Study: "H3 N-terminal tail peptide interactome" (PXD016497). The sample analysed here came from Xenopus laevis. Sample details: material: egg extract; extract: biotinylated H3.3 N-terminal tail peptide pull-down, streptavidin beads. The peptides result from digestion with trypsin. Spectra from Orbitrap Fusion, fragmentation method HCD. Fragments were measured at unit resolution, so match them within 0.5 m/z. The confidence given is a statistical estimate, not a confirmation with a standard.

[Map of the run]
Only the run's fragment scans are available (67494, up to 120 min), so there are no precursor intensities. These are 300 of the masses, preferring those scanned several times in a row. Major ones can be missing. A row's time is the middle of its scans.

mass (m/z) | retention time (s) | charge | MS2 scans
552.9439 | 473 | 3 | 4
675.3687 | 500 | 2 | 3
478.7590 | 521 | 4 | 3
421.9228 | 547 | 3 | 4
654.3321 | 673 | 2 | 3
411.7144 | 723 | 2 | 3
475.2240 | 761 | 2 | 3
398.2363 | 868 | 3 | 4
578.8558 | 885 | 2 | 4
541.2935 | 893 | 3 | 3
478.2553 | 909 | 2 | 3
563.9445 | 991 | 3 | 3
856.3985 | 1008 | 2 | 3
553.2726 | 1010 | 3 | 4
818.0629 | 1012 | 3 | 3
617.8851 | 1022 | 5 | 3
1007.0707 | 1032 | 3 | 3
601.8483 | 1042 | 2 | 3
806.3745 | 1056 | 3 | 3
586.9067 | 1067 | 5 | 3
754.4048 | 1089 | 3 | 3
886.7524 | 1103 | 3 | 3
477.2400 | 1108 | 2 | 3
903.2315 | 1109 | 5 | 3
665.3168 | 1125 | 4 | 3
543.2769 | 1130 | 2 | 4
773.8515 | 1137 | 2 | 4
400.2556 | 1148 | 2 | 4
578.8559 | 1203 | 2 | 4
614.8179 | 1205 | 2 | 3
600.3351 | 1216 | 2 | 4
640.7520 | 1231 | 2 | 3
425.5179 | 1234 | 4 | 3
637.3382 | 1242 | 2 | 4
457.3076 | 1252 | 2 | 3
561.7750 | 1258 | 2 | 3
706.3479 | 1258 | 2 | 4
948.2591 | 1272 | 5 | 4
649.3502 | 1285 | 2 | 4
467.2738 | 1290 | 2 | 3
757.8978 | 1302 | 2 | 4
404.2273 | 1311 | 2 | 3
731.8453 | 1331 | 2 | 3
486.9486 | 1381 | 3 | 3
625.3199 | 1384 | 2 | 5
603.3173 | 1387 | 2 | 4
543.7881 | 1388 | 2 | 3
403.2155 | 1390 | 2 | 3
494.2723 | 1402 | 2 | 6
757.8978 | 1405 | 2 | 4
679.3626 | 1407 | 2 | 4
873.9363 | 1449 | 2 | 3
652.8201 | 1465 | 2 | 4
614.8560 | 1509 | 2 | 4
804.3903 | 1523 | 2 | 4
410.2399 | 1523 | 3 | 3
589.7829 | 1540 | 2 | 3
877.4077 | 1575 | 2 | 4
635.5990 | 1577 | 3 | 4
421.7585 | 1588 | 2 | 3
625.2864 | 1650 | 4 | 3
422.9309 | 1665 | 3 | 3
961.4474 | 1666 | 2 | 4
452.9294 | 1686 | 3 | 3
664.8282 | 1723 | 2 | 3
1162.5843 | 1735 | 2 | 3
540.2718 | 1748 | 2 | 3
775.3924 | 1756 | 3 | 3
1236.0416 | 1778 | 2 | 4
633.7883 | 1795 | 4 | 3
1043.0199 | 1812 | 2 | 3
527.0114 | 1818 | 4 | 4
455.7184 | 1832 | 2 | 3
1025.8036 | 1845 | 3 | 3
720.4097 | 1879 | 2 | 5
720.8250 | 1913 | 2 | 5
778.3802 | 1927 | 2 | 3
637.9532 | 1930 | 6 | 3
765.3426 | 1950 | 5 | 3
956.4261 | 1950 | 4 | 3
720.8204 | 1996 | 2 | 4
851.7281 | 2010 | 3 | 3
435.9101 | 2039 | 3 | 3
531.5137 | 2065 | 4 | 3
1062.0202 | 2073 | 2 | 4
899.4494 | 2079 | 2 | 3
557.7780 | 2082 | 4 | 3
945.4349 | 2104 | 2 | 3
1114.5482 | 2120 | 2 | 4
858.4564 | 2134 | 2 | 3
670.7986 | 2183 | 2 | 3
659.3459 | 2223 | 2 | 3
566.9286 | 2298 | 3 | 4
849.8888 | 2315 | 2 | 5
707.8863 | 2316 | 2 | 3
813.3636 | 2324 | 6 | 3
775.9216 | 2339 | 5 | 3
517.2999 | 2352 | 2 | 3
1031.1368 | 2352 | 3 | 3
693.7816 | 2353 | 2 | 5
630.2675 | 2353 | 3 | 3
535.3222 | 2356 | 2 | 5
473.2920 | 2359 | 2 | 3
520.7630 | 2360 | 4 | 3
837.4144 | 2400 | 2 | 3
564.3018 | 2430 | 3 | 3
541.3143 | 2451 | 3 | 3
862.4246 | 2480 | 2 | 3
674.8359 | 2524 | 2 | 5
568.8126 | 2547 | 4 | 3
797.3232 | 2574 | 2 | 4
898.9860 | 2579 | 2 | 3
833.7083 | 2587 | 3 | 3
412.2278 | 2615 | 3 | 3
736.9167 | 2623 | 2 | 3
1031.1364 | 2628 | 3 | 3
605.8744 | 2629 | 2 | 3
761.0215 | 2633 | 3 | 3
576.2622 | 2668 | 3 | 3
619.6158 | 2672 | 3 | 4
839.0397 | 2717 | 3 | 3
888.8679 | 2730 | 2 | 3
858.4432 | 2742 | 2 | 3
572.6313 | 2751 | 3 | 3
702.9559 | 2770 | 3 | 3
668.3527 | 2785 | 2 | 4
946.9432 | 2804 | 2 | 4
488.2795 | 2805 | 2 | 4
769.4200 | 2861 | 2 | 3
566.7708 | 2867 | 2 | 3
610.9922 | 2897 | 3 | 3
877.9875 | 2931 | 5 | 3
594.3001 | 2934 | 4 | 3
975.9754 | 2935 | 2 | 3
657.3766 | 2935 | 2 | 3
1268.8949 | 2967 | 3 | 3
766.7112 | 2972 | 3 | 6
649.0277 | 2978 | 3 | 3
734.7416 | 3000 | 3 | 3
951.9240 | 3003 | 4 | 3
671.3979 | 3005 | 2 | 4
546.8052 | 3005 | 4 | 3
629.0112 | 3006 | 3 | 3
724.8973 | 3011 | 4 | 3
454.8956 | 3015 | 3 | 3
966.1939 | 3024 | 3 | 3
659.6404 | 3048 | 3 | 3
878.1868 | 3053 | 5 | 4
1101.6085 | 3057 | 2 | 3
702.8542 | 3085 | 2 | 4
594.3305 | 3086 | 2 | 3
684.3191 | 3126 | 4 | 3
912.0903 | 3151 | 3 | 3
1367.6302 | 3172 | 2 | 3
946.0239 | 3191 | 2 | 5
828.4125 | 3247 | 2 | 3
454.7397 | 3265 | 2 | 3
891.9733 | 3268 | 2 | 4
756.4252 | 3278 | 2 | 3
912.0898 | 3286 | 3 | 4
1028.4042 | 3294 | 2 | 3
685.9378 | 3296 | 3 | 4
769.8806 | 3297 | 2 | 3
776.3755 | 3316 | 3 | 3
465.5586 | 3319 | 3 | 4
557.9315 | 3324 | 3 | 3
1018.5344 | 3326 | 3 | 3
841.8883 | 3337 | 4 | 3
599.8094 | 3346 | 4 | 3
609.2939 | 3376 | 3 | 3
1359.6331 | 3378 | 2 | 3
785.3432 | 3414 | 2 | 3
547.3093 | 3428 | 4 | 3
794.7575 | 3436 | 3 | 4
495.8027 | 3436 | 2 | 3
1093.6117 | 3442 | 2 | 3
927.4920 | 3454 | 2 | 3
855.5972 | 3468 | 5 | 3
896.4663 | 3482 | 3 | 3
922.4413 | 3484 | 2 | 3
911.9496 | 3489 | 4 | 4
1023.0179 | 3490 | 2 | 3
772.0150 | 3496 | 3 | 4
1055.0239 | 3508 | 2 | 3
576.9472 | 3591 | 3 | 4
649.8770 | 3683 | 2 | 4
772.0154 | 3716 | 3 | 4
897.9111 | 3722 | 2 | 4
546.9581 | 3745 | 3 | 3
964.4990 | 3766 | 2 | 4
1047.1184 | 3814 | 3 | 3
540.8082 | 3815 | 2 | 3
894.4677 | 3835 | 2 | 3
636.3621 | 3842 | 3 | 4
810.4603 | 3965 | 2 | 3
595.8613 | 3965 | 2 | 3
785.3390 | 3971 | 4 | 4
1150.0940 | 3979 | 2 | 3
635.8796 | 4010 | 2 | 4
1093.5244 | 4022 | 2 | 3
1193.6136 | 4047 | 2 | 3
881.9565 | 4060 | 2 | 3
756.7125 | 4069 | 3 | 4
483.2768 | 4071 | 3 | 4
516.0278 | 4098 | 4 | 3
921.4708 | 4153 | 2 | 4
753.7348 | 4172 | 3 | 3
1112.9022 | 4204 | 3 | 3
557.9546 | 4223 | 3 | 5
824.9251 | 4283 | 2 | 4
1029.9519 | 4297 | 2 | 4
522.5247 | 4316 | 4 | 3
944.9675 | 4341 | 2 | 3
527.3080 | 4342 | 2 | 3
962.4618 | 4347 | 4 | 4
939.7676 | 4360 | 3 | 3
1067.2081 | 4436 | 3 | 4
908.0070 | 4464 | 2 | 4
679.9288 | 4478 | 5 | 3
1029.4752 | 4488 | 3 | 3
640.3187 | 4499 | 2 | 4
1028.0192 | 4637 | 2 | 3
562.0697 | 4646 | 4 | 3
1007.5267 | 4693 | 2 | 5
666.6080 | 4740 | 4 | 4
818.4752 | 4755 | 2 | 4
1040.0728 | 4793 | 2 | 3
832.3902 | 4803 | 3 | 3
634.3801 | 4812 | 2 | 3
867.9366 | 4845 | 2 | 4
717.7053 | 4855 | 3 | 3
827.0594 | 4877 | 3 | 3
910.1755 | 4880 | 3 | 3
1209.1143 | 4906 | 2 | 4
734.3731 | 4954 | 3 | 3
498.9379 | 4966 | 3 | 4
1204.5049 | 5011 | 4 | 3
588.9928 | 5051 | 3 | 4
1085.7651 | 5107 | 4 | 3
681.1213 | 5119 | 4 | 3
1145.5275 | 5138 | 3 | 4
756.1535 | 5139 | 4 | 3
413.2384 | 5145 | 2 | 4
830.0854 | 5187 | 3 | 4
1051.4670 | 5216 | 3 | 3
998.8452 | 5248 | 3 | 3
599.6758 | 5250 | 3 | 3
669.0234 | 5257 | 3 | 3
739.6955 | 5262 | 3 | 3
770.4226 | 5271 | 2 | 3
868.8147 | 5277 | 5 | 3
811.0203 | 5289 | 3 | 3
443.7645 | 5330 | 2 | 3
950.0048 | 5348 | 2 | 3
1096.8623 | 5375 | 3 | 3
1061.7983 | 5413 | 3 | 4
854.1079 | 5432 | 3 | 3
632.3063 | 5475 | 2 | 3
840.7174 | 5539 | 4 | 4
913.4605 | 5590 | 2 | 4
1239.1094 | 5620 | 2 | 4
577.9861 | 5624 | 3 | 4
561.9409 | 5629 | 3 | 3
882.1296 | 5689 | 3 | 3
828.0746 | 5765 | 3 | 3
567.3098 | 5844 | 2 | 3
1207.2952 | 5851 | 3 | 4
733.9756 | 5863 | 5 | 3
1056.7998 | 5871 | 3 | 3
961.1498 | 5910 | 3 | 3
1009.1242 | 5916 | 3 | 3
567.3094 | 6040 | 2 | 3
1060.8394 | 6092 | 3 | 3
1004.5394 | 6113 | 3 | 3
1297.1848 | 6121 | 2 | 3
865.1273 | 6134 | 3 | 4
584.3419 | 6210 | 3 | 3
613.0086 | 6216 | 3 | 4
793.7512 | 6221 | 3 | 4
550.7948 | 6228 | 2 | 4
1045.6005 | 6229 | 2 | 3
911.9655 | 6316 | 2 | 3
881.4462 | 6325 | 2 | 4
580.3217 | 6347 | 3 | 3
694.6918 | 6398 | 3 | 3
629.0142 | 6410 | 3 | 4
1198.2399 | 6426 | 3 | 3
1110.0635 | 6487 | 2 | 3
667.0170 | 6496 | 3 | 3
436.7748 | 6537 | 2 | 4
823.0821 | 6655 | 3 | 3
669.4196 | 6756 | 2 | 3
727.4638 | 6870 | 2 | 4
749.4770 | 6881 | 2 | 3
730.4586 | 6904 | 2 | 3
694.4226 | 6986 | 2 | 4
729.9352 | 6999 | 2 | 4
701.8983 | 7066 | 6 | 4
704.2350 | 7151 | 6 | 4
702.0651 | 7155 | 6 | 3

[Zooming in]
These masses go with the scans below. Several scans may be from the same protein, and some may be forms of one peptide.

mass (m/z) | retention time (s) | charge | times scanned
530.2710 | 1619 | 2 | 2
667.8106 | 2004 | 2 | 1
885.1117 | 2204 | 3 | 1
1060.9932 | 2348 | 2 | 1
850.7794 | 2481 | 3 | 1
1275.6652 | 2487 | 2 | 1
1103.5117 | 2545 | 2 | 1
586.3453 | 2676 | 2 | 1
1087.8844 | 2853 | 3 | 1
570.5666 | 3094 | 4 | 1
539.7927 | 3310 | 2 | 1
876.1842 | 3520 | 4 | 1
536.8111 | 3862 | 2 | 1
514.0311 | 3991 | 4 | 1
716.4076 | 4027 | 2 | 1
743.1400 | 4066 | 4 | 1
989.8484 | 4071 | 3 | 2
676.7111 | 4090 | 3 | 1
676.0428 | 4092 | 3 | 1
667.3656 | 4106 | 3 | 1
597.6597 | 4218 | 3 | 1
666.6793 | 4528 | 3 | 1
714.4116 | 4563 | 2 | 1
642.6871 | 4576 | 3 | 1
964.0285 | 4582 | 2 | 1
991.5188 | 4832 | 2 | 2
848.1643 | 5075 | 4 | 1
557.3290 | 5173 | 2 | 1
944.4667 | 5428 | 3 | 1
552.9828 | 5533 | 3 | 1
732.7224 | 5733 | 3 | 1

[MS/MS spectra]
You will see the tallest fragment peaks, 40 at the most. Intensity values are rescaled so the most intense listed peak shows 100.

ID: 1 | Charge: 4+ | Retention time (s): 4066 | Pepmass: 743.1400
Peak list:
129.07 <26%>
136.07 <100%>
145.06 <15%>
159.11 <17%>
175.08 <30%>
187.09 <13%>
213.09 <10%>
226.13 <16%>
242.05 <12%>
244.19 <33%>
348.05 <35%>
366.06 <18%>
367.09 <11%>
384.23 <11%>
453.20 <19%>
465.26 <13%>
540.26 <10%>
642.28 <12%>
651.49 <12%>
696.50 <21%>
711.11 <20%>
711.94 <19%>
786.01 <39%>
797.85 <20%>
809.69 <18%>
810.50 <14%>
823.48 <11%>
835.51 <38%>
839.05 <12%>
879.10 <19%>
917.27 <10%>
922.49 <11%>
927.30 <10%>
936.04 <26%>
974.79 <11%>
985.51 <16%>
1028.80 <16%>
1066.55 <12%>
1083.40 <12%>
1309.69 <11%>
Candidate: DSYVLLNDGNKMPVIGYGTYAPQKVPK selected as M+2 90%
Source protein: Rho crystallin (akr1c2.L, Q7ZXN5)
Explained peaks: y1-H2O 129.07; immonium Y 136.07; a2 175.08; y2-H2O 226.13; y2 244.19; b3-H2O 348.05; b3 366.06; y7++ 384.23; b4 465.26; y15+++ 540.26; y6 696.50; y22+++ 797.85; y15++ 809.69; y23+++ 835.51

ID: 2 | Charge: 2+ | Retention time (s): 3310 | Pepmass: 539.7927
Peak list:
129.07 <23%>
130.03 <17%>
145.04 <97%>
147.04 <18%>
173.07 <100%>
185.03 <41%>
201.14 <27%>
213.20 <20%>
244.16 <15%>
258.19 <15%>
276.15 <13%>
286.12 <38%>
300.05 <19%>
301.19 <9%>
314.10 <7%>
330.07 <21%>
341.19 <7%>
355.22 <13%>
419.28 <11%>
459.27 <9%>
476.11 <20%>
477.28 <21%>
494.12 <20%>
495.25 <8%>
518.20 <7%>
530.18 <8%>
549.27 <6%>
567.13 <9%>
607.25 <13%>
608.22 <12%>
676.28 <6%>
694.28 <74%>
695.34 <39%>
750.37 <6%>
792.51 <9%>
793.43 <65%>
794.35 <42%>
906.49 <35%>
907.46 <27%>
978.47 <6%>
Candidate: TAIVSLW[Dioxidation]EK 90%
Source protein: MGC82602 protein (MGC82602, Q6GPU5)
Explained peaks: y1-H2O 129.07; a2 145.04; y1 147.04; b2 173.07; a3 or y2-H2O 258.19; y2 276.15; b3 286.12; y3-H2O 476.11; y3 494.12; y3 isotope 495.25; y4 607.25; y5-H2O 676.28; y5 694.28; y5 isotope 695.34; y6 793.43; y6 isotope 794.35; y7 906.49

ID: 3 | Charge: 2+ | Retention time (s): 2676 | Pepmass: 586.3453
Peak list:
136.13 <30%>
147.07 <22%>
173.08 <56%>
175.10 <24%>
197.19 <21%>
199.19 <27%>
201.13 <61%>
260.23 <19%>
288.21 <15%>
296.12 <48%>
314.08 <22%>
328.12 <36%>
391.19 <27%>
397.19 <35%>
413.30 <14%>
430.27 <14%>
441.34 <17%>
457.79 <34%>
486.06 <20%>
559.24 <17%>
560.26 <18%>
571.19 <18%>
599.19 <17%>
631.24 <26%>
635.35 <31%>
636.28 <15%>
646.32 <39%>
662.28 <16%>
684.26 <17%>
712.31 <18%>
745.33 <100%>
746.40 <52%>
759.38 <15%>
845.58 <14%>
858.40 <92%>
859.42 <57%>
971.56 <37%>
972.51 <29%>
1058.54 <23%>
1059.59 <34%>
Candidate: LSILNAYHLK 99%
Source protein: MGC82602 protein (MGC82602, Q6GPU5)
Explained peaks: immonium Y 136.13; y1 147.07; a2 173.08; b2 201.13; y2 260.23; b3-H2O 296.12; b3 314.08; y3 397.19; y4 560.26; y5 631.24; y6 745.33; y6 isotope 746.40; y7 858.40; y7 isotope 859.42; y8 971.56; y8 isotope 972.51; y9 1058.54

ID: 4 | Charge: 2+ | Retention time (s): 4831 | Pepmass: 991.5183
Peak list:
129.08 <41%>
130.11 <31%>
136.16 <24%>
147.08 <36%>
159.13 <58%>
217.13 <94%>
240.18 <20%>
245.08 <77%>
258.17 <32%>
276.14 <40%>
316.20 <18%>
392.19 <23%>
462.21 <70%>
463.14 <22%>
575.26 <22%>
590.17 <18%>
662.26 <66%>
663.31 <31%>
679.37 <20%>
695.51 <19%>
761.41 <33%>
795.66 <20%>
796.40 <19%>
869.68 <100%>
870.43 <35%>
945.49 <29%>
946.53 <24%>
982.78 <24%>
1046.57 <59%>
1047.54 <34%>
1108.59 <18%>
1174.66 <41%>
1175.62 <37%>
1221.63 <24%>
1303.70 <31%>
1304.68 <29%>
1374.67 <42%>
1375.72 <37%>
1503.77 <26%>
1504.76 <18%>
Candidate: MIFSEAEKTAIVSLWEK 99%
Source protein: MGC82602 protein (MGC82602, Q6GPU5)
Explained peaks: y1-H2O 129.08; y1 147.08; immonium W 159.13; a2 217.13; b2 245.08; y2-H2O 258.17; y2 276.14; b3 392.19; y3 462.21; y3 isotope 463.14; y4 575.26; b5-H2O 590.17; y5 662.26; y5 isotope 663.31; b6 679.37; b13-H2O++ 695.51; y6 761.41; y14++ 796.40; y15++ 869.68; y8 945.49; p-H2O++ 982.78; y9 1046.57; y9 isotope 1047.54; b10 1108.59; y10 1174.66; y10 isotope 1175.62; b11 1221.63; y11 1303.70; y11 isotope 1304.68; y12 1374.67; y12 isotope 1375.72; y13 1503.77; y13 isotope 1504.76

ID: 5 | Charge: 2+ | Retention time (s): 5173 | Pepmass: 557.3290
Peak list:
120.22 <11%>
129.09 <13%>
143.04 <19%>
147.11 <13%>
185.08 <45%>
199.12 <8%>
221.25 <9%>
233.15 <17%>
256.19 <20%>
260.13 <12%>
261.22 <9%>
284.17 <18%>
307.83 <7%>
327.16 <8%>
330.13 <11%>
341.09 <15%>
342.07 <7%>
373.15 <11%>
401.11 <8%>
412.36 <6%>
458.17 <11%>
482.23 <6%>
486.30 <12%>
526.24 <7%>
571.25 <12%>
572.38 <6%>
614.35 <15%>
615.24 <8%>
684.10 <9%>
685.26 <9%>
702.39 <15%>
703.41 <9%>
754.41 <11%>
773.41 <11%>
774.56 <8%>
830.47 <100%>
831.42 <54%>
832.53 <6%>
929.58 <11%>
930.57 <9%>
Candidate: [Acetyl]-AAVGASELLLK 99%
Source protein: Large ribosomal subunit protein mL53 (mrpl53.L, Q66IS0)
Explained peaks: y1-H2O 129.09; y1 147.11; b2 185.08; a3 256.19; y2 260.13; b3 284.17; b4 341.09; y3 373.15; b5 412.36; b6-NH3 482.23; y4 486.30; y6 702.39; y6 isotope 703.41; y7 773.41; y8 830.47; y8 isotope 831.42; y9 929.58

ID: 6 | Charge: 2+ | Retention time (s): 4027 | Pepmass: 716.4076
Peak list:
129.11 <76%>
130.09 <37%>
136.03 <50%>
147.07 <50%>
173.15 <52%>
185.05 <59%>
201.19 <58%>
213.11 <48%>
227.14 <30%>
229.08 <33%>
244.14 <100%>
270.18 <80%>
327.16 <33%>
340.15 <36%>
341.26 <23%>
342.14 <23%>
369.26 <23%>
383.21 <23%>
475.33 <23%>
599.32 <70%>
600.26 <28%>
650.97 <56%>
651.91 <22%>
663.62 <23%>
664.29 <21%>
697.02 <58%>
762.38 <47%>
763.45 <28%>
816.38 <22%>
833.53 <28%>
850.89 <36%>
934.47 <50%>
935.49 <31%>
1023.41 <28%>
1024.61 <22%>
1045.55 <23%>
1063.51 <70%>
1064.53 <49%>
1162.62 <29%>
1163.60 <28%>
Candidate: GVLVETAYPEIIK 99%
Source protein: a variant or close relative of Serine/threonine protein phosphatase 2A regulatory subunit (ppp2r5b.L, Q6DFL3)
Explained peaks: a2 or y1-H2O 129.11; immonium Y 136.03; y1 147.07; b3 270.18; b4 369.26; y5 or b6 599.32; y6 762.38; y6 isotope 763.45; y7-NH3 816.38; y7 833.53; y8 934.47; y8 isotope 935.49; y9-H2O 1045.55; y9 1063.51; y9 isotope 1064.53; y10 1162.62

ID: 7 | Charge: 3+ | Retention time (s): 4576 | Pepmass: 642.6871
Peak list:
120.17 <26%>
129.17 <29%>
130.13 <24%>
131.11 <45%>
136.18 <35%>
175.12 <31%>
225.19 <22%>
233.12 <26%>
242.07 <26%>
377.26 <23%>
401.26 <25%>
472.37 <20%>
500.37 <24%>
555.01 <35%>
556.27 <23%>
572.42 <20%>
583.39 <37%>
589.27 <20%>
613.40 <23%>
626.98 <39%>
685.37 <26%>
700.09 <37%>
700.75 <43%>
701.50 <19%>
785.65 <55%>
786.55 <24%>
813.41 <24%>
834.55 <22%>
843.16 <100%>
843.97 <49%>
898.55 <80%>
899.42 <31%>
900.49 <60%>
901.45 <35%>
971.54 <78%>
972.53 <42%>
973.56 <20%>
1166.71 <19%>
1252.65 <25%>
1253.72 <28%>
Candidate: IQDGLFSGHASEALVLLR 99%
Source protein: a variant or close relative of protein timeless homolog isoform X1 (timeless.S, A0A1L8H9R2)
Explained peaks: immonium F 120.17; y1 175.12; b2 242.07; y3 401.26; y4 500.37; y10++ 555.01; y11++ 583.39; y5 613.40; y12++ 626.98; y13++ 700.75; y15++ 785.65; y7 813.41; y16++ 843.16; y8 900.49; y8 isotope 901.45; y9 971.54; y9 isotope 972.53; y12 1252.65

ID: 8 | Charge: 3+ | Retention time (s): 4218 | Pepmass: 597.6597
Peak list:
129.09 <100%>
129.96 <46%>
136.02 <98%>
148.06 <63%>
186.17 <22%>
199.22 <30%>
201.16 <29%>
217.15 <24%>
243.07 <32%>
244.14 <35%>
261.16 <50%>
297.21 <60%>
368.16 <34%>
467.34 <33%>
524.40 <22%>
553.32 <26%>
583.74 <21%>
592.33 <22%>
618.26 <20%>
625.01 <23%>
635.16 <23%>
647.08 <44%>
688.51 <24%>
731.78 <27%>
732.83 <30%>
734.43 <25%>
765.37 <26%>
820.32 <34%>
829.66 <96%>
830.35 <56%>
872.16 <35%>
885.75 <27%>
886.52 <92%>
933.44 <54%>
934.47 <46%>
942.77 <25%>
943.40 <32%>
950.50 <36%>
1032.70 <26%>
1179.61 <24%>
Candidate: EGQAIIFVIDSSDKLR 90%
Source protein: ADP-ribosylation factor-like protein 6 (arl6.S, A0A8J1M4Y1)
Explained peaks: b3-H2O 297.21; b4-H2O 368.16; y8++ 467.34; y5 618.26; y11++ 647.08; b13++ 688.51; y7 820.32; y8 933.44; y9 1032.70; y10 1179.61

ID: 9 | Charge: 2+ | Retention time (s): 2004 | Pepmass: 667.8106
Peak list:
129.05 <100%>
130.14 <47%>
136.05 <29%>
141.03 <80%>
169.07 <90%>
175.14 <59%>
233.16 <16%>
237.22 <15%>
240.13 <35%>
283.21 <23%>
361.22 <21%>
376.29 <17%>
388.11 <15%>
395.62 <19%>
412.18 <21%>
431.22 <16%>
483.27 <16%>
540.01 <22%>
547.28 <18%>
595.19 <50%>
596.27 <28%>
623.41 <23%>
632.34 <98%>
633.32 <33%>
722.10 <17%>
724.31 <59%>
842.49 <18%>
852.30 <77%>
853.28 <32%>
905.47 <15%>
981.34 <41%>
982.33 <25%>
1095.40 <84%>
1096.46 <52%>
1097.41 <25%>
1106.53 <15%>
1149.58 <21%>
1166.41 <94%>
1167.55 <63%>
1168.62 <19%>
Candidate: APANEQESFWR 99%
Source protein: protein timeless homolog isoform X1 (timeless.S, A0A1L8H9R2)
Explained peaks: a2 141.03; b2 169.07; y1 175.14; b3 240.13; y2 361.22; b5 483.27; y4 595.19; y10-H2O++ 623.41; y10++ 632.34; b7-H2O 722.10; y5 724.31; y6 852.30; y6 isotope 853.28; y7 981.34; y7 isotope 982.33; y8 1095.40; y8 isotope 1096.46; y9-NH3 1149.58; y9 1166.41; y9 isotope 1167.55

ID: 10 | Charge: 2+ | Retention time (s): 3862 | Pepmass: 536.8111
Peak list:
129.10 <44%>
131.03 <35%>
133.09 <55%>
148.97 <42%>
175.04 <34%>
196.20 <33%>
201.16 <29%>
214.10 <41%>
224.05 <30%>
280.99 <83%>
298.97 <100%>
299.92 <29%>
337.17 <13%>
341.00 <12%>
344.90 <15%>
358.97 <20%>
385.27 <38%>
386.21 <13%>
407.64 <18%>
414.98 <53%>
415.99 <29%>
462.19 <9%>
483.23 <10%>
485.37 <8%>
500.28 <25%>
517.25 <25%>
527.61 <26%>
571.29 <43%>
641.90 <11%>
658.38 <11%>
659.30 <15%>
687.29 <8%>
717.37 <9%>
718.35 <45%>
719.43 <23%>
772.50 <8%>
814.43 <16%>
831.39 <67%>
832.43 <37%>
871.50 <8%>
Candidate: QILFADLPR 99%
Source protein: protein timeless homolog isoform X1 (timeless.S, A0A1L8H9R2)
Explained peaks: y1 175.04; a2 214.10; b2-H2O 224.05; b3-H2O 337.17; y3 385.27; y3 isotope 386.21; y4-NH3 483.23; b4-NH3 485.37; y4 500.28; p-H2O++ 527.61; y5 571.29; y6 718.35; y6 isotope 719.43; y7-NH3 814.43; y7 831.39; y7 isotope 832.43

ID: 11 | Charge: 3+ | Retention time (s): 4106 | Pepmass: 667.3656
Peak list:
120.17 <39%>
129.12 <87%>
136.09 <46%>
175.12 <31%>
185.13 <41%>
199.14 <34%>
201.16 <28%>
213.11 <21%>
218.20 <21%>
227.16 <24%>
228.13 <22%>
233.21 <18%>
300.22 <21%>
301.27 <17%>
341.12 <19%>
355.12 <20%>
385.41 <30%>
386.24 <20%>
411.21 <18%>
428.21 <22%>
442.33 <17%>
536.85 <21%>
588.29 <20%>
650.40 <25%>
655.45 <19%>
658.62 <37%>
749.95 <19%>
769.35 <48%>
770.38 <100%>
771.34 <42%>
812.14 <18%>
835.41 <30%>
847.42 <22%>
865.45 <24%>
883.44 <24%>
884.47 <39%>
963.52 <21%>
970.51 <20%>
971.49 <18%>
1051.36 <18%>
Candidate: VNREVGDIFSNPEIVLAK 90%
Source protein: Exocyst complex component 5 (XELAEV_18041110mg, A0A974C1Q0)
Explained peaks: immonium F 120.17; y1-H2O 129.12; y2-NH3 201.16; y2 218.20; y7++ 385.41; b8++ or y8++ 442.33; b6 or y6-NH3 655.45; y7 769.35; b7 770.38; b7 isotope 771.34; b15++ 835.41; b8-H2O or y8-H2O 865.45; y8 or b8 883.44; y9 970.51

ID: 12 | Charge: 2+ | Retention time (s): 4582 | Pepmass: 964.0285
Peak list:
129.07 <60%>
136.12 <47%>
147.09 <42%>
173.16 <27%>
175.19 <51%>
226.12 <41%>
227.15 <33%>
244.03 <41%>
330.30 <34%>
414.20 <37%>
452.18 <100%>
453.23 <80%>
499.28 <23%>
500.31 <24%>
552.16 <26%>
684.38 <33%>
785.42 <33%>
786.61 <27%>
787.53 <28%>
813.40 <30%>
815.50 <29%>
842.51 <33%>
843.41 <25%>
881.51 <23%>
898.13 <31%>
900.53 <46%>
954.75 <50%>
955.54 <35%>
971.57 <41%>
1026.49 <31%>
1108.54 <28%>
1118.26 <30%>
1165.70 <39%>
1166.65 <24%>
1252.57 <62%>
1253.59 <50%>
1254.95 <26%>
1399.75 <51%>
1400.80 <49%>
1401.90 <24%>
Candidate: IQDGLFSGHASEALVLLR selected as M+1 99%
Source protein: a variant or close relative of protein timeless homolog isoform X1 (timeless.S, A0A1L8H9R2)
Explained peaks: y1 175.19; b4 414.20; a5 499.28; y4 500.31; y6 684.38; y15++ 785.42; y7 813.40; y8 900.53; p-H2O++ 954.75; y9 971.57; b10 1026.49; y10 1108.54; y11 1165.70; y11 isotope 1166.65; y12 1252.57; y12 isotope 1253.59; y13 1399.75; y13 isotope 1400.80

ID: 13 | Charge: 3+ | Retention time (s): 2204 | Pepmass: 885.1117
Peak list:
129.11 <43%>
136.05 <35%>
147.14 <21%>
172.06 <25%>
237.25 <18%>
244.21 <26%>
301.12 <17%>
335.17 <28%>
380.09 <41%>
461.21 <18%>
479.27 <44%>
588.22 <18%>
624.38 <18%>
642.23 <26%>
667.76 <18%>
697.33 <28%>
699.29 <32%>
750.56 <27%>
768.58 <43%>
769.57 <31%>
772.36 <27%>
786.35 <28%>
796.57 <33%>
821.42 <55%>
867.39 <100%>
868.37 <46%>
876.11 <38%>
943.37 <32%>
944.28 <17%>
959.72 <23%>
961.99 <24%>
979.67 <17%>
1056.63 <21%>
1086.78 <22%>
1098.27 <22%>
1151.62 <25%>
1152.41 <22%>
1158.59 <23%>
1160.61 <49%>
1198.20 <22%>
Candidate: NGYGFINRNDSKEDVFVHQTAIK selected as M+1 90%
Source protein: Y-box-binding protein 2-B (ybx2-b, P45441)
Explained peaks: y1-H2O 129.11; immonium Y 136.05; y1 147.14; b2 172.06; b3 335.17; y17+++ 667.76; y6 697.33; y7 796.57; y8 943.37; b10 1151.62

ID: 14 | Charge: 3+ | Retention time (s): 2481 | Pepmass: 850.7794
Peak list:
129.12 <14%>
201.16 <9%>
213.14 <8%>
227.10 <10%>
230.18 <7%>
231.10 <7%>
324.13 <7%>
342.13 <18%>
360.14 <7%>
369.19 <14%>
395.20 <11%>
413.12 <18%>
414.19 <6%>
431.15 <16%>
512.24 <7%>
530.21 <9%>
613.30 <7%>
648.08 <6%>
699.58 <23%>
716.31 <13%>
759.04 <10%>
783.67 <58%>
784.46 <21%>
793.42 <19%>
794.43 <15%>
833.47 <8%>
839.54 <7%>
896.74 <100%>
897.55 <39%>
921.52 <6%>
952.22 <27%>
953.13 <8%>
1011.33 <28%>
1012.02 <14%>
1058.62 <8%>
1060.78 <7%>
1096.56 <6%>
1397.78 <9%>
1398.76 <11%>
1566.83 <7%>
Candidate: ETEAVTQPEPAPEIHKPDIVPPR 99%
Source protein: Y-box-binding protein 2-B (ybx2-b, P45441)
Explained peaks: b2-H2O 213.14; b2 231.10; b3-H2O 342.13; b3 360.14; y3 369.19; b4-H2O 413.12; b4-H2O isotope 414.19; b4 431.15; b5-H2O 512.24; b5 530.21; b6-H2O 613.30; y12++ 699.58; y14++ 783.67; y7 793.42; y16++ 896.74; y8 921.52; y18++ 1011.33; y9 1058.62; y19++ 1060.78; y20++ 1096.56; y12 1397.78

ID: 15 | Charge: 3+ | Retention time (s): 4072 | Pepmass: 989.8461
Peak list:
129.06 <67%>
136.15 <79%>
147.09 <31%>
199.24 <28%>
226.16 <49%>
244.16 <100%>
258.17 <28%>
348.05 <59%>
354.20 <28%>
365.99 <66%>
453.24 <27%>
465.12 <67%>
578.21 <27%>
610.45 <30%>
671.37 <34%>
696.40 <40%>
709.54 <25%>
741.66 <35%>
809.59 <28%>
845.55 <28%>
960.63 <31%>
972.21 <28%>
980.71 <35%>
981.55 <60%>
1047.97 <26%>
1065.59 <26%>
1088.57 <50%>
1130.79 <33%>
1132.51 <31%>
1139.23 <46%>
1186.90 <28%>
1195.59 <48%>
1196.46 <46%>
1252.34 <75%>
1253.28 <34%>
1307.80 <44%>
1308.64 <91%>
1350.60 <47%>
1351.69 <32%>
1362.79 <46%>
Candidate: DSYVLLNDGNKMPVIGYGTYAPQKVPK 90%
Source protein: Rho crystallin (akr1c2.L, Q7ZXN5)
Explained peaks: y1-H2O 129.06; immonium Y 136.15; y1 147.09; y2-H2O 226.16; y2 244.16; b3-H2O 348.05; b3 365.99; y4-H2O 453.24; b4 465.12; b5 578.21; b11++ 610.45; y6 696.40; y15++ 809.59; y10 1088.57; y21++ 1139.23; y22-H2O++ or y22-NH3++ 1186.90; y22++ 1195.59; y23++ 1252.34; y12 1308.64; b12 1350.60; b12 isotope 1351.69; b25++ 1362.79

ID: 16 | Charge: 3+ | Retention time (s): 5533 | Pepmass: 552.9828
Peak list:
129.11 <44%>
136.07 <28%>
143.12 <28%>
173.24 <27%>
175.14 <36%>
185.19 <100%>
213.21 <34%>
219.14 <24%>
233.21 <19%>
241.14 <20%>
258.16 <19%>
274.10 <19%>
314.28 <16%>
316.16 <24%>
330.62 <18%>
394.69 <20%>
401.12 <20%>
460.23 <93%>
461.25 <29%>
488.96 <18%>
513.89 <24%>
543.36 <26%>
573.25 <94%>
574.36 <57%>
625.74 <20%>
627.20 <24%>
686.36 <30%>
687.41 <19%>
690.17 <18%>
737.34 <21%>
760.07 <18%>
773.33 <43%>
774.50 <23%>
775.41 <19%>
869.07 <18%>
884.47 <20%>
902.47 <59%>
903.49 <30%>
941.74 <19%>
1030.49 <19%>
Candidate: VILSDVQESLIWVR 99%
Source protein: Splicing factor 3B subunit 3 (sf3b3.L, A0A1L8GLL3)
Explained peaks: y1 175.14; a2 185.19; b2 213.21; y2 274.10; b6++ 314.28; y3 460.23; y3 isotope 461.25; y4 573.25; b6 627.20; y5 686.36; b7-H2O 737.34; y6 773.33; y6 isotope 774.50; b8 884.47; y7 902.47; y7 isotope 903.49; y8 1030.49

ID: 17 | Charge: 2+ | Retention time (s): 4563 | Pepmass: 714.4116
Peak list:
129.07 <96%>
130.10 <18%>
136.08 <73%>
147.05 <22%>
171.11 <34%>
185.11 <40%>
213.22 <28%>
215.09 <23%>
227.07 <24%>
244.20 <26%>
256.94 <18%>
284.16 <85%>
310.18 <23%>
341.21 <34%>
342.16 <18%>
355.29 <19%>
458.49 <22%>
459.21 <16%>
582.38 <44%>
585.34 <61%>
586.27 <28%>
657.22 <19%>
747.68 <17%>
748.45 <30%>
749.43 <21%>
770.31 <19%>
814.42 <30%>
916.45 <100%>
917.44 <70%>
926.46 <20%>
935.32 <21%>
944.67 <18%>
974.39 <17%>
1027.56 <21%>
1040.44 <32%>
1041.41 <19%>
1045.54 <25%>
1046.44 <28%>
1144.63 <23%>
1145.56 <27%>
Candidate: GILVEPAYPDIIK 99%
Source protein: Serine/threonine protein phosphatase 2A regulatory subunit (ppp2r5b.L, Q6DFL3)
Explained peaks: y1-H2O 129.07; immonium Y 136.08; y1 147.05; b2 171.11; b3 284.16; a4 or y3-H2O 355.29; y8++ 459.21; y5 585.34; y5 isotope 586.27; y6 748.45; y8 916.45; y8 isotope 917.44; y9-H2O or a10 1027.56; y9 1045.54; y10 1144.63

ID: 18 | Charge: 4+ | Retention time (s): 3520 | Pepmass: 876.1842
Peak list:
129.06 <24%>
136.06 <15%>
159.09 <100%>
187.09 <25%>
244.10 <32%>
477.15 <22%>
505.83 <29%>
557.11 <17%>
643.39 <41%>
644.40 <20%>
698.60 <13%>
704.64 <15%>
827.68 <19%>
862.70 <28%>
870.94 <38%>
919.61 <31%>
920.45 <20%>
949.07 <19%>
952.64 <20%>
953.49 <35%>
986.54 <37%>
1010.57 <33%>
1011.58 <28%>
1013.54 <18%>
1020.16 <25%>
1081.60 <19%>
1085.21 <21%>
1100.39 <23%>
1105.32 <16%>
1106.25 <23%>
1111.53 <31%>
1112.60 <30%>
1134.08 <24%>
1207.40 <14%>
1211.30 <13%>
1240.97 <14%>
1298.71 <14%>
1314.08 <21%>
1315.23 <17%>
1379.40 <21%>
Candidate: SVGDGETVEFDVVEGEKGAEAANVTGPGGVPVKGSR selected as M+1 75%; SVGDGETVEFDVVEGEKGAEAAN[Deamidated]VTGPGGVPVKGSR 10%
Source protein: Y-box-binding protein 2-B (ybx2-b, P45441) (or a close relative)
Explained peaks for the leading candidate: a2 159.09; b2 187.09; b3 244.10; y11++ 505.83; y6 643.39; y6 isotope 644.40; y15++ 698.60; y26+++ 827.68; y19++ 862.70; y28+++ 919.61; y29+++ 952.64; y10 953.49; y30+++ 986.54; y11 1010.57; y12 1111.53; y24++ 1134.08; y26++ 1240.97; y27++ or b27-H2O++ 1314.08

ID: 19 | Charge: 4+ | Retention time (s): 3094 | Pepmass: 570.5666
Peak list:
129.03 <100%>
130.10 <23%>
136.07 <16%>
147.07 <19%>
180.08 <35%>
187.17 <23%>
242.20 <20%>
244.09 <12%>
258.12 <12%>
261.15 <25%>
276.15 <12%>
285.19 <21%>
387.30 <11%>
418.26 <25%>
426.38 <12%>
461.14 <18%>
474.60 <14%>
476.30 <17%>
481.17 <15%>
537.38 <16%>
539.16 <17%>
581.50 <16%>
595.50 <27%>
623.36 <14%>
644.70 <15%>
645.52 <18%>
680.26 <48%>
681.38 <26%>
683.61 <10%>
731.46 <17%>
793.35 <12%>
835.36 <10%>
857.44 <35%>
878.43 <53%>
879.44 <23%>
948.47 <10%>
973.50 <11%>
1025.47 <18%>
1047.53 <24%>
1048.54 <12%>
Candidate: LKPANAQTHDIVPTIGFSIEK 99%
Source protein: ADP-ribosylation factor-like protein 6 (arl6.S, A0A8J1M4Y1)
Explained peaks: y1-H2O 129.03; y1 147.07; b2 242.20; y2-H2O 258.12; y2 276.15; y4 476.30; b10++ 539.16; b11++ or b6 595.50; y5 623.36; b12++ 644.70; y6 680.26; y6 isotope 681.38; y7 793.35; y16++ 878.43; y9-H2O 973.50

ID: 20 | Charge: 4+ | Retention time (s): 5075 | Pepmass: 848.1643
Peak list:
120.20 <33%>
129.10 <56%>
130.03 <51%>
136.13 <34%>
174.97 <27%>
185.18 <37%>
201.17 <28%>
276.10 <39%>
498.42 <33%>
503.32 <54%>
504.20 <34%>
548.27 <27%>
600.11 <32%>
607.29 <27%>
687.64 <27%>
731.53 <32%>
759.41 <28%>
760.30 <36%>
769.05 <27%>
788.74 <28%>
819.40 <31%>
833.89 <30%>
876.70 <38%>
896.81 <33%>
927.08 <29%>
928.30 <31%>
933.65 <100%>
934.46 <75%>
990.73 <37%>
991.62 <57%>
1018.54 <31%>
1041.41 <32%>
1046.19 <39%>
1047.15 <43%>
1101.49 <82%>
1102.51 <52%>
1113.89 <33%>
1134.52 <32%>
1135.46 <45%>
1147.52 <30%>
Candidate: IKQNFQLFDFQLNSEEMETLNGVDKNMR selected as M+1 85%
Source protein: Rho crystallin (akr1c2.L, Q7ZXN5)
Explained peaks: immonium F 120.20; y1 174.97; y4 548.27; b6 759.41; y13++ 769.05; y7 819.40; y15++ 876.70; b15++ 927.08; y16++ or y8 933.65; y17++ or b25+++ 990.73; b16++ 991.62; b9 1134.52; y10 1147.52

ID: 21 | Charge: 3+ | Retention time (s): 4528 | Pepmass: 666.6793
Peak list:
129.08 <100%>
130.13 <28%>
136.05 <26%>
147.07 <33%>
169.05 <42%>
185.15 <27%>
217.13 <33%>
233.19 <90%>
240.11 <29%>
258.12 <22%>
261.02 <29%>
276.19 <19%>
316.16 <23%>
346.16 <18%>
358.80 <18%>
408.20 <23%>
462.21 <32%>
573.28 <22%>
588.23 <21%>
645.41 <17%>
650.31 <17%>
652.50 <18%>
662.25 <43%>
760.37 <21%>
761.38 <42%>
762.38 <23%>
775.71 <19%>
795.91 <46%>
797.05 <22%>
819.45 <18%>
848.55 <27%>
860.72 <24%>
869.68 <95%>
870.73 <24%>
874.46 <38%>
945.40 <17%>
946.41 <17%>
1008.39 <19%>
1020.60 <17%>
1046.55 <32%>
Against scan 4, this peptide measures about 15.99 Da heavier. The peaks in common include scan 4's y2, y3, y5, y6, y8, y9, y14++ and y15++. Shifted by that mass: scan 4's b2 to 261.02, b3 to 408.20.
Candidate: M[Oxidation]IFSEAEKTAIVSLWEK 99%
Source protein: MGC82602 protein (MGC82602, Q6GPU5)
Explained peaks: y1-H2O 129.08; y1 147.07; a2 233.19; y2-H2O 258.12; b2 261.02; y2 276.19; b3 408.20; y3 462.21; y10++ 588.23; y11++ 652.50; y5 662.25; b14-NH3++ or b14-H2O++ 760.37; y6 761.38; y6 isotope 762.38; y14++ 795.91; y15++ 869.68; y7 874.46; y8 945.40; y9 1046.55

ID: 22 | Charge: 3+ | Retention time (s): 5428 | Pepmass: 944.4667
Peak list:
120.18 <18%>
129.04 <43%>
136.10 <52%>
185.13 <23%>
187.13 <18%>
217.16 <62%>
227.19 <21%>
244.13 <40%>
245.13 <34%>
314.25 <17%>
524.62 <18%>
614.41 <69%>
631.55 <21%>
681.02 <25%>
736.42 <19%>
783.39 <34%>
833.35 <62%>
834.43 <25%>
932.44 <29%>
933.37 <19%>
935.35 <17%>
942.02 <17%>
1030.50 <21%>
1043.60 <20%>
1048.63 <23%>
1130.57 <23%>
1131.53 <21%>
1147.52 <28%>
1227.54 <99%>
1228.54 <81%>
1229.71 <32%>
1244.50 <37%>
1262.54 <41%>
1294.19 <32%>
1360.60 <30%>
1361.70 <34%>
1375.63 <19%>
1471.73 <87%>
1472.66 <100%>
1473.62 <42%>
Candidate: EGIEPGHISGAVNVPFPSFLSAEGYEK 90%
Source protein: Sulfurtransferase (mpst.S, Q0VGW5)
Explained peaks: immonium F 120.18; y1-H2O 129.04; immonium Y 136.10; b2 187.13; b11++ 524.62; y11++ 614.41; b13++ 631.55; b14++ 681.02; y13++ 736.42; y7 783.39; b8 833.35; b8 isotope 834.43; b11-H2O 1030.50; y9 1043.60; b11 1048.63; y10 1130.57; b12 1147.52; y11 1227.54; y11 isotope 1228.54; b14 1360.60; y13 1471.73

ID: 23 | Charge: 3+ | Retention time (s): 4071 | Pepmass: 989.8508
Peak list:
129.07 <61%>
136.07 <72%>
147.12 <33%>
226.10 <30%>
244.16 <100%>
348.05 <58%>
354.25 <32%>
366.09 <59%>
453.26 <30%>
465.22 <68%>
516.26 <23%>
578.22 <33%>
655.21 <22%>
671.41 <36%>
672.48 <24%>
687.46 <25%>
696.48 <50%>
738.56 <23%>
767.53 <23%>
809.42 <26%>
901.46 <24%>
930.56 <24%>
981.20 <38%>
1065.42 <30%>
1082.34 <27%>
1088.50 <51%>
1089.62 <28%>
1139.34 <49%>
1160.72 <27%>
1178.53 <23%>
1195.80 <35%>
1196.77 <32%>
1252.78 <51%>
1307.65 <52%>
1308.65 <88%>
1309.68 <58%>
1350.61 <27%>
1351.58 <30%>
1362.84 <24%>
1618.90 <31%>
The same precursor as scan 15 and at about the same time. Recurring here: that scan's y1, y2, y6, y10, y12, y15++, y21++ and y22++.
Candidate: DSYVLLNDGNKMPVIGYGTYAPQKVPK 99%
Source protein: Rho crystallin (akr1c2.L, Q7ZXN5)
Explained peaks: y1-H2O 129.07; immonium Y 136.07; y1 147.12; y2-H2O 226.10; y2 244.16; b3 366.09; y4-H2O 453.26; b4 465.22; y9++ 516.26; b5 578.22; y12++ 655.21; y6 696.48; y7 767.53; y15++ 809.42; y8 930.56; y20++ 1082.34; y10 1088.50; y10 isotope 1089.62; y21++ 1139.34; y22++ 1195.80; y12 1308.65; y12 isotope 1309.68; b12 1350.61; b25++ 1362.84

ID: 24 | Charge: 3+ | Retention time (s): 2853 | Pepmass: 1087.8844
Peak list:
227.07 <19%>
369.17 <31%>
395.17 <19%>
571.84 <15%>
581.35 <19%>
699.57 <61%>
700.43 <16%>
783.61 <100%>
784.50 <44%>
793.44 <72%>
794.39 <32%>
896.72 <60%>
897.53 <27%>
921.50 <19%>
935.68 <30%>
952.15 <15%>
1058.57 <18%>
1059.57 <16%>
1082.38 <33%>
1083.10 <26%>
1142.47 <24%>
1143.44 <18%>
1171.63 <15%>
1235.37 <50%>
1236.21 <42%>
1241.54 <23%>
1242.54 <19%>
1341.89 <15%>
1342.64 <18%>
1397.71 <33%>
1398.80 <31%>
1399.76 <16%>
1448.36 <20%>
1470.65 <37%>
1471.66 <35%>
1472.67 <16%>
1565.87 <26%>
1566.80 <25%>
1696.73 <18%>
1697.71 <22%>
Compared with scan 14, the neutral mass is about 711.31 Da heavier. The peaks in common include that scan's y3, y7, y8, y9, y12++, y14++ and y16++. Moved by the same mass: that scan's b4 to 1142.47 (b10 here), b5 to 1241.54 (b11 here).
Candidate: [Acetyl]-SEAEPRETEAVTQPEPAPEIHKPDIVPPR 99%
Source protein: Y-box-binding protein 2-B (ybx2-b, P45441)
Explained peaks: y3 369.17; b10++ 571.84; y5 581.35; y12++ 699.57; y14++ 783.61; y7 793.44; y7 isotope 794.39; y16++ 896.72; y8 921.50; y9 1058.57; b10 1142.47; b10 isotope 1143.44; y10 1171.63; b22++ 1235.37; b11 1241.54; b11 isotope 1242.54; b12 1342.64; y12 or b25++ 1397.71; b13 1470.65; b13 isotope 1471.66; y14 1565.87; b15 1696.73; b15 isotope 1697.71

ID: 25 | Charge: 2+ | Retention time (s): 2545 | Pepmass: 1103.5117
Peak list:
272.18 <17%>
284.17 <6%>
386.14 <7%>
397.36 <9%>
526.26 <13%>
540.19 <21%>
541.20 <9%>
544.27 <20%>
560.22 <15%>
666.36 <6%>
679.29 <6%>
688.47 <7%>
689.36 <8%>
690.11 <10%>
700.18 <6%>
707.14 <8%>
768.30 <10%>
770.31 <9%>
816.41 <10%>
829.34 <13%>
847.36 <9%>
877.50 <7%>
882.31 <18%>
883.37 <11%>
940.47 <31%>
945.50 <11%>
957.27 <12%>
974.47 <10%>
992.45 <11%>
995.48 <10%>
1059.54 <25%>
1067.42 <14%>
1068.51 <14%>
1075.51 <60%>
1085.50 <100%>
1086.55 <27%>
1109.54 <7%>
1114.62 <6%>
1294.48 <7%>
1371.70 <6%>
Candidate: LNSQDNYNNFINNNPGNPR selected as M+1 85%
Source protein: BCAS3 microtubule associated cell migration factor (bcas3.L, A0A8J1M940)
Explained peaks: y2 272.18; y3 386.14; y5 or b5-H2O 540.19; y7 768.30; y8 882.31; y8 isotope 883.37; y9 995.48

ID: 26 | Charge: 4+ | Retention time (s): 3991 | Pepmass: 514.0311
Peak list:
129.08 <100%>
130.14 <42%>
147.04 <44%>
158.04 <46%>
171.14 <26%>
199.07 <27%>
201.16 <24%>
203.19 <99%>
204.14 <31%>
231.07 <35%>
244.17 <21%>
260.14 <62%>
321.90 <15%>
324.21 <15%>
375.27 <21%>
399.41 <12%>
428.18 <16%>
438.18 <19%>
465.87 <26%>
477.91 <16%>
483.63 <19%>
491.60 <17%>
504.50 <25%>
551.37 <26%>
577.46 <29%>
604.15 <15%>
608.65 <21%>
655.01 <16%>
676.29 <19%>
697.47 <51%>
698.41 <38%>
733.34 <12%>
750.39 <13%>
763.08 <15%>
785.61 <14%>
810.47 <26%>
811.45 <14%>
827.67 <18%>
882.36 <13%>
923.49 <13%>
Candidate: MVVAKEELETLLNHADIK 99%
Source protein: ADP-ribosylation factor-like protein 6 (arl6.S, A0A8J1M4Y1)
Explained peaks: y1-H2O 129.08; y1 147.04; a2 203.19; b2 231.07; y2 260.14; y3 375.27; y4-H2O 428.18; y10++ 577.46; y16+++ 608.65; y6 697.47; y13++ 763.08; y7 810.47; y7 isotope 811.45; y8 923.49

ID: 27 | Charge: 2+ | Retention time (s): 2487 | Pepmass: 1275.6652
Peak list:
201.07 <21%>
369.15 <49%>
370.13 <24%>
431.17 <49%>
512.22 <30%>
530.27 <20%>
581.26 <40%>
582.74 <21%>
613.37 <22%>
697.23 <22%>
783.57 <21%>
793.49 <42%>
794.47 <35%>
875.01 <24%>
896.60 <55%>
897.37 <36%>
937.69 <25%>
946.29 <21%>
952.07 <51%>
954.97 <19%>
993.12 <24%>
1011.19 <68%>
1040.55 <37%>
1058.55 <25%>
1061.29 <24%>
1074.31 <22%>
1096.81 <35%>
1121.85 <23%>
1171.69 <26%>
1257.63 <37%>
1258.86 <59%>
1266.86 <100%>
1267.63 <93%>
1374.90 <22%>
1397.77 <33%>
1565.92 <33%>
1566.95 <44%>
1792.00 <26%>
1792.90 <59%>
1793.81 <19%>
Same neutral mass as scan 14, at another charge and at about the same time. Shared peaks include that scan's b5, y3, y7, y9, y12, y14++, y16++ and y18++.
Candidate: ETEAVTQPEPAPEIHKPDIVPPR 90%
Source protein: Y-box-binding protein 2-B (ybx2-b, P45441)
Explained peaks: y3 369.15; b4 431.17; b5-H2O 512.22; b5 530.27; y5 581.26; b6-H2O 613.37; y14++ 783.57; y7 793.49; y16++ 896.60; y18++ 1011.19; y9-H2O 1040.55; y9 1058.55; y10 1171.69; p-H2O++ 1266.86; y12 1397.77; y14 1565.92; y16 1792.00

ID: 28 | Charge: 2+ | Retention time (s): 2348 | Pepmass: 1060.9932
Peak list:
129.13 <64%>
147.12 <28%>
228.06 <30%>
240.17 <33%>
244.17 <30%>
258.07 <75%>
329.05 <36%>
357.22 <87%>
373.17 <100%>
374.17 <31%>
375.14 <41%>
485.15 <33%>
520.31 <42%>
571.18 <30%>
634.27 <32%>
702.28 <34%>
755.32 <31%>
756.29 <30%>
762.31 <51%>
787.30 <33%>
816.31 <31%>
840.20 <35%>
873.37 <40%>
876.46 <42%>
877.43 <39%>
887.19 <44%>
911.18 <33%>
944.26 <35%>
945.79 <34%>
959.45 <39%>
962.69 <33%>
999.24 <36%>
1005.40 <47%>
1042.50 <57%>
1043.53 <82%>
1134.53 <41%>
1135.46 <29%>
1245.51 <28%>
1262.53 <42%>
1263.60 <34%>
Candidate: SSTVQQDLQEENQNFPEK 99%
Source protein: protein timeless homolog isoform X1 (timeless.S, A0A1L8H9R2)
Explained peaks: y1-H2O 129.13; y1 147.12; b3-H2O 258.07; b4-H2O 357.22; y3 373.17; y3 isotope 374.17; b4 375.14; b5-H2O 485.15; y4 520.31; y5 634.27; y6 762.31; y7 876.46; y8 1005.40; y9 1134.53; y9 isotope 1135.46; b11 1245.51; y10 1262.53; y10 isotope 1263.60

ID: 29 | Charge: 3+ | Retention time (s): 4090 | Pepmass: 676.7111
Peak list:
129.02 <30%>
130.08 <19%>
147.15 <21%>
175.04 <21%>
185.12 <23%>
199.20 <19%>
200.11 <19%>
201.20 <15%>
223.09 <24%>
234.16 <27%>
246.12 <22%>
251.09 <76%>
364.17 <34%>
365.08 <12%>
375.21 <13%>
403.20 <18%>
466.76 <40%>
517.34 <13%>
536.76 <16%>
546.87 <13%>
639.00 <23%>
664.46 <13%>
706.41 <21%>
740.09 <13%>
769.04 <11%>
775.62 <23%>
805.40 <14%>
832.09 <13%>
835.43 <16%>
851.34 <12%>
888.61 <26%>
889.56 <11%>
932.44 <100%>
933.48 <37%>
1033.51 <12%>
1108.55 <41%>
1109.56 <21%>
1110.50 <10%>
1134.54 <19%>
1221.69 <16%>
Candidate: LHLIAQELPFDRFAEVK selected as M+2 99%
Source protein: Exocyst complex component 5 (XELAEV_18041110mg, A0A974C1Q0)
Explained peaks: y1-H2O 129.02; y1 147.15; a2 223.09; y2 246.12; b2 251.09; b3 364.17; b3 isotope 365.08; y3 375.21; b7++ 403.20; y13+++ 517.34; y12++ 740.09; y13++ 775.62; b7 805.40; y14++ 832.09; y15++ 888.61; y9 1108.55; y9 isotope 1109.56; y10 1221.69

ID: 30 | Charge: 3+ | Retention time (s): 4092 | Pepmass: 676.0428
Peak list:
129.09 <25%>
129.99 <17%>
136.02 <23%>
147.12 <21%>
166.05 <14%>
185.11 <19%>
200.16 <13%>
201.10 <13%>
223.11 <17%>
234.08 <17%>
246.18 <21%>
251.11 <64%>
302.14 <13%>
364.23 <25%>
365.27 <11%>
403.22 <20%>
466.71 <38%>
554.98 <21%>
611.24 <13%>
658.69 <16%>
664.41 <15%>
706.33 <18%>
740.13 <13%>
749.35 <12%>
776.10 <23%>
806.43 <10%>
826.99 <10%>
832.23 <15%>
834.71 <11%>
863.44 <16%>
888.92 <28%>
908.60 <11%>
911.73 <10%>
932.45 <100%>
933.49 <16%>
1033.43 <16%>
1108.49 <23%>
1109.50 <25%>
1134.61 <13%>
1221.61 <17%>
Candidate: LHLIAQELPFDRFAEVK 99%
Source protein: Exocyst complex component 5 (XELAEV_18041110mg, A0A974C1Q0)
Explained peaks: y1-H2O 129.09; y1 147.12; a2 223.11; y2 246.18; b2 251.11; b3 364.23; b7++ 403.22; y9++ or y14+++ 554.98; y10++ 611.24; y12++ 740.13; y6 749.35; y14++ 832.23; y15++ 888.92; b16-NH3++ 932.45; y9 1108.49; y10 1221.61

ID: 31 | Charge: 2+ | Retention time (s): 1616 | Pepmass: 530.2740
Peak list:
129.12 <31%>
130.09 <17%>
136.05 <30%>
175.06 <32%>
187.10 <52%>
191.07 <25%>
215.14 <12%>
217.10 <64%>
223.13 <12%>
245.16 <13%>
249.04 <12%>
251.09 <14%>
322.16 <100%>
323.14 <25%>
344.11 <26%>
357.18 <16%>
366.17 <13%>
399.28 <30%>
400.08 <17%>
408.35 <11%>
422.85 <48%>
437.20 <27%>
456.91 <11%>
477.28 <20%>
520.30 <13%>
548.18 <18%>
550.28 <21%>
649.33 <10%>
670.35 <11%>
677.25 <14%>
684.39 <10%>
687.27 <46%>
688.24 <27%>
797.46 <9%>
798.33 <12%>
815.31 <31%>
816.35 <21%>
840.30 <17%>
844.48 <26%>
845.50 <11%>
Candidate: MLQHIDFR 99%
Source protein: Sm domain-containing protein (XELAEV_18043893mg, A0A974BY28)
Explained peaks: y1 175.06; a2 217.10; b2 245.16; y2 322.16; y5++ 344.11; y6++ 408.35; y3 437.20; y4 550.28; y5 687.27; y5 isotope 688.24; y6-NH3 798.33; y6 815.31; y6 isotope 816.35

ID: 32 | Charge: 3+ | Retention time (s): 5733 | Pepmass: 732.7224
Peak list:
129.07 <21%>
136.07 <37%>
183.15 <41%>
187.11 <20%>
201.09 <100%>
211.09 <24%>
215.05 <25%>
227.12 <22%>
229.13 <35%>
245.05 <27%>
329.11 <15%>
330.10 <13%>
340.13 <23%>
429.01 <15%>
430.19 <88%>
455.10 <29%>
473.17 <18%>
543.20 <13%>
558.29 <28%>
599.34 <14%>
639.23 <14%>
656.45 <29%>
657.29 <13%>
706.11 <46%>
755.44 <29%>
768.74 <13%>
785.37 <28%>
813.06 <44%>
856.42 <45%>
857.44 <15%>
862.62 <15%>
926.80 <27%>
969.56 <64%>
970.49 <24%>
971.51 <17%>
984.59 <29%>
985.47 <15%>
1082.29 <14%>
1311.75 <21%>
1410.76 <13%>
Candidate: EVEDVDVVDNILANLKPGTR 99%
Source protein: protein timeless homolog isoform X1 (timeless.S, A0A1L8H9R2)
Explained peaks: a2 201.09; b2-H2O 211.09; b2 229.13; b3-H2O 340.13; y8++ 429.01; y4 430.19; b4-H2O 455.10; b4 473.17; y5 558.29; y11++ 599.34; y12++ 656.45; y13++ 706.11; y14++ 755.44; y7 785.37; y15++ 813.06; y8 856.42; y8 isotope 857.44; y16++ 862.62; y9 969.56; y9 isotope 970.49; y18++ 984.59; y12 1311.75; y13 1410.76

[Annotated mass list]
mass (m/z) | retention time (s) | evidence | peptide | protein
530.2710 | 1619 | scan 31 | MLQHIDFR | Sm domain-containing protein (A0A974BY28)
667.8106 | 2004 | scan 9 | APANEQESFWR | timeless.S
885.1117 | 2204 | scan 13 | NGYGFINRNDSKEDVFVHQTAIK selected as M+1 | ybx2-b
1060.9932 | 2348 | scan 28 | SSTVQQDLQEENQNFPEK | timeless.S
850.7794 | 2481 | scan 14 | ETEAVTQPEPAPEIHKPDIVPPR | ybx2-b
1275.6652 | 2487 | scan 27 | ETEAVTQPEPAPEIHKPDIVPPR | ybx2-b
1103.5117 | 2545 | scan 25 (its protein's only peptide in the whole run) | LNSQDNYNNFINNNPGNPR selected as M+1 | bcas3.L (rests on one peptide)
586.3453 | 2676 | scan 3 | LSILNAYHLK | MGC82602 protein (Q6GPU5)
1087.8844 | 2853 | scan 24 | [Acetyl]-SEAEPRETEAVTQPEPAPEIHKPDIVPPR | ybx2-b
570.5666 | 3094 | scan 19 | LKPANAQTHDIVPTIGFSIEK | arl6.S
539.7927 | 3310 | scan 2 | TAIVSLW[Dioxidation]EK | MGC82602 protein (Q6GPU5)
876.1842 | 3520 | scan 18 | SVGDGETVEFDVVEGEKGAEAANVTGPGGVPVKGSR selected as M+1 (uncertain) | ybx2-b (or a close relative)
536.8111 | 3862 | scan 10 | QILFADLPR | timeless.S
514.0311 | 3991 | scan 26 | MVVAKEELETLLNHADIK | arl6.S
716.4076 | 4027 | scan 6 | GVLVETAYPEIIK | a variant or close relative of ppp2r5b.L
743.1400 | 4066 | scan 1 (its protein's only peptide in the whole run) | DSYVLLNDGNKMPVIGYGTYAPQKVPK selected as M+2 | akr1c2.L (rests on one peptide)
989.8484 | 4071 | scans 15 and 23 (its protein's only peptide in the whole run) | DSYVLLNDGNKMPVIGYGTYAPQKVPK | akr1c2.L (rests on one peptide)
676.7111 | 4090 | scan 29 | LHLIAQELPFDRFAEVK selected as M+2 | Exocyst complex component 5 (A0A974C1Q0)
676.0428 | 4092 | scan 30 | LHLIAQELPFDRFAEVK | Exocyst complex component 5 (A0A974C1Q0)
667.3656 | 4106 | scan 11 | VNREVGDIFSNPEIVLAK | Exocyst complex component 5 (A0A974C1Q0)
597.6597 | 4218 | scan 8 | EGQAIIFVIDSSDKLR | arl6.S
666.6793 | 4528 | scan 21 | M[Oxidation]IFSEAEKTAIVSLWEK | MGC82602 protein (Q6GPU5)
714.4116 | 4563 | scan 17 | GILVEPAYPDIIK | ppp2r5b.L
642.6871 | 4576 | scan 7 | IQDGLFSGHASEALVLLR | a variant or close relative of timeless.S
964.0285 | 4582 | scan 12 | IQDGLFSGHASEALVLLR selected as M+1 | a variant or close relative of timeless.S
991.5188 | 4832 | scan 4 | MIFSEAEKTAIVSLWEK | MGC82602 protein (Q6GPU5)
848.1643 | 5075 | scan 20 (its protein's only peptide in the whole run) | IKQNFQLFDFQLNSEEMETLNGVDKNMR selected as M+1 | akr1c2.L (rests on one peptide)
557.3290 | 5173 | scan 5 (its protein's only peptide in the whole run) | [Acetyl]-AAVGASELLLK | mrpl53.L (rests on one peptide)
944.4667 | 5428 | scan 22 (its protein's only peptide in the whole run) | EGIEPGHISGAVNVPFPSFLSAEGYEK | mpst.S (rests on one peptide)
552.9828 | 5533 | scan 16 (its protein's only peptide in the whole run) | VILSDVQESLIWVR | sf3b3.L (rests on one peptide)
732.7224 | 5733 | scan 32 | EVEDVDVVDNILANLKPGTR | timeless.S

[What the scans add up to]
- Scans 1, 15, 20 and 23: 2 peptides of Rho crystallin (akr1c2.L, Q7ZXN5). These scans cover residues 6-32 and 278-305 of its 324 residues.
- Scans 2, 3, 4 and 21: 3 peptides of MGC82602 protein (MGC82602, Q6GPU5). These scans cover residues 1-17 and 84-93 of its 142 residues.
- Scans 6 and 17: 2 peptides of Serine/threonine protein phosphatase 2A regulatory subunit (ppp2r5b.L, Q6DFL3) or of its close relatives.
- Scans 7, 9, 10, 12, 28 and 32: 5 peptides of protein timeless homolog isoform X1 (timeless.S, A0A1L8H9R2) or of its close relatives.
- Scans 8, 19 and 26: 3 peptides of ADP-ribosylation factor-like protein 6 (arl6.S, A0A8J1M4Y1). These scans cover residues 37-57 and 86-119 of its 193 residues.
- Scans 11, 29 and 30: 2 peptides of Exocyst complex component 5 (XELAEV_18041110mg, A0A974C1Q0). These scans cover residues 166-182 and 257-274 of its 708 residues.
- Scans 13, 14, 18, 24 and 27: 4 peptides of Y-box-binding protein 2-B (ybx2-b, P45441). These scans cover residues 2-30, 53-75 and 85-120 of its 324 residues. 1 of the peptides could also come from a close relative.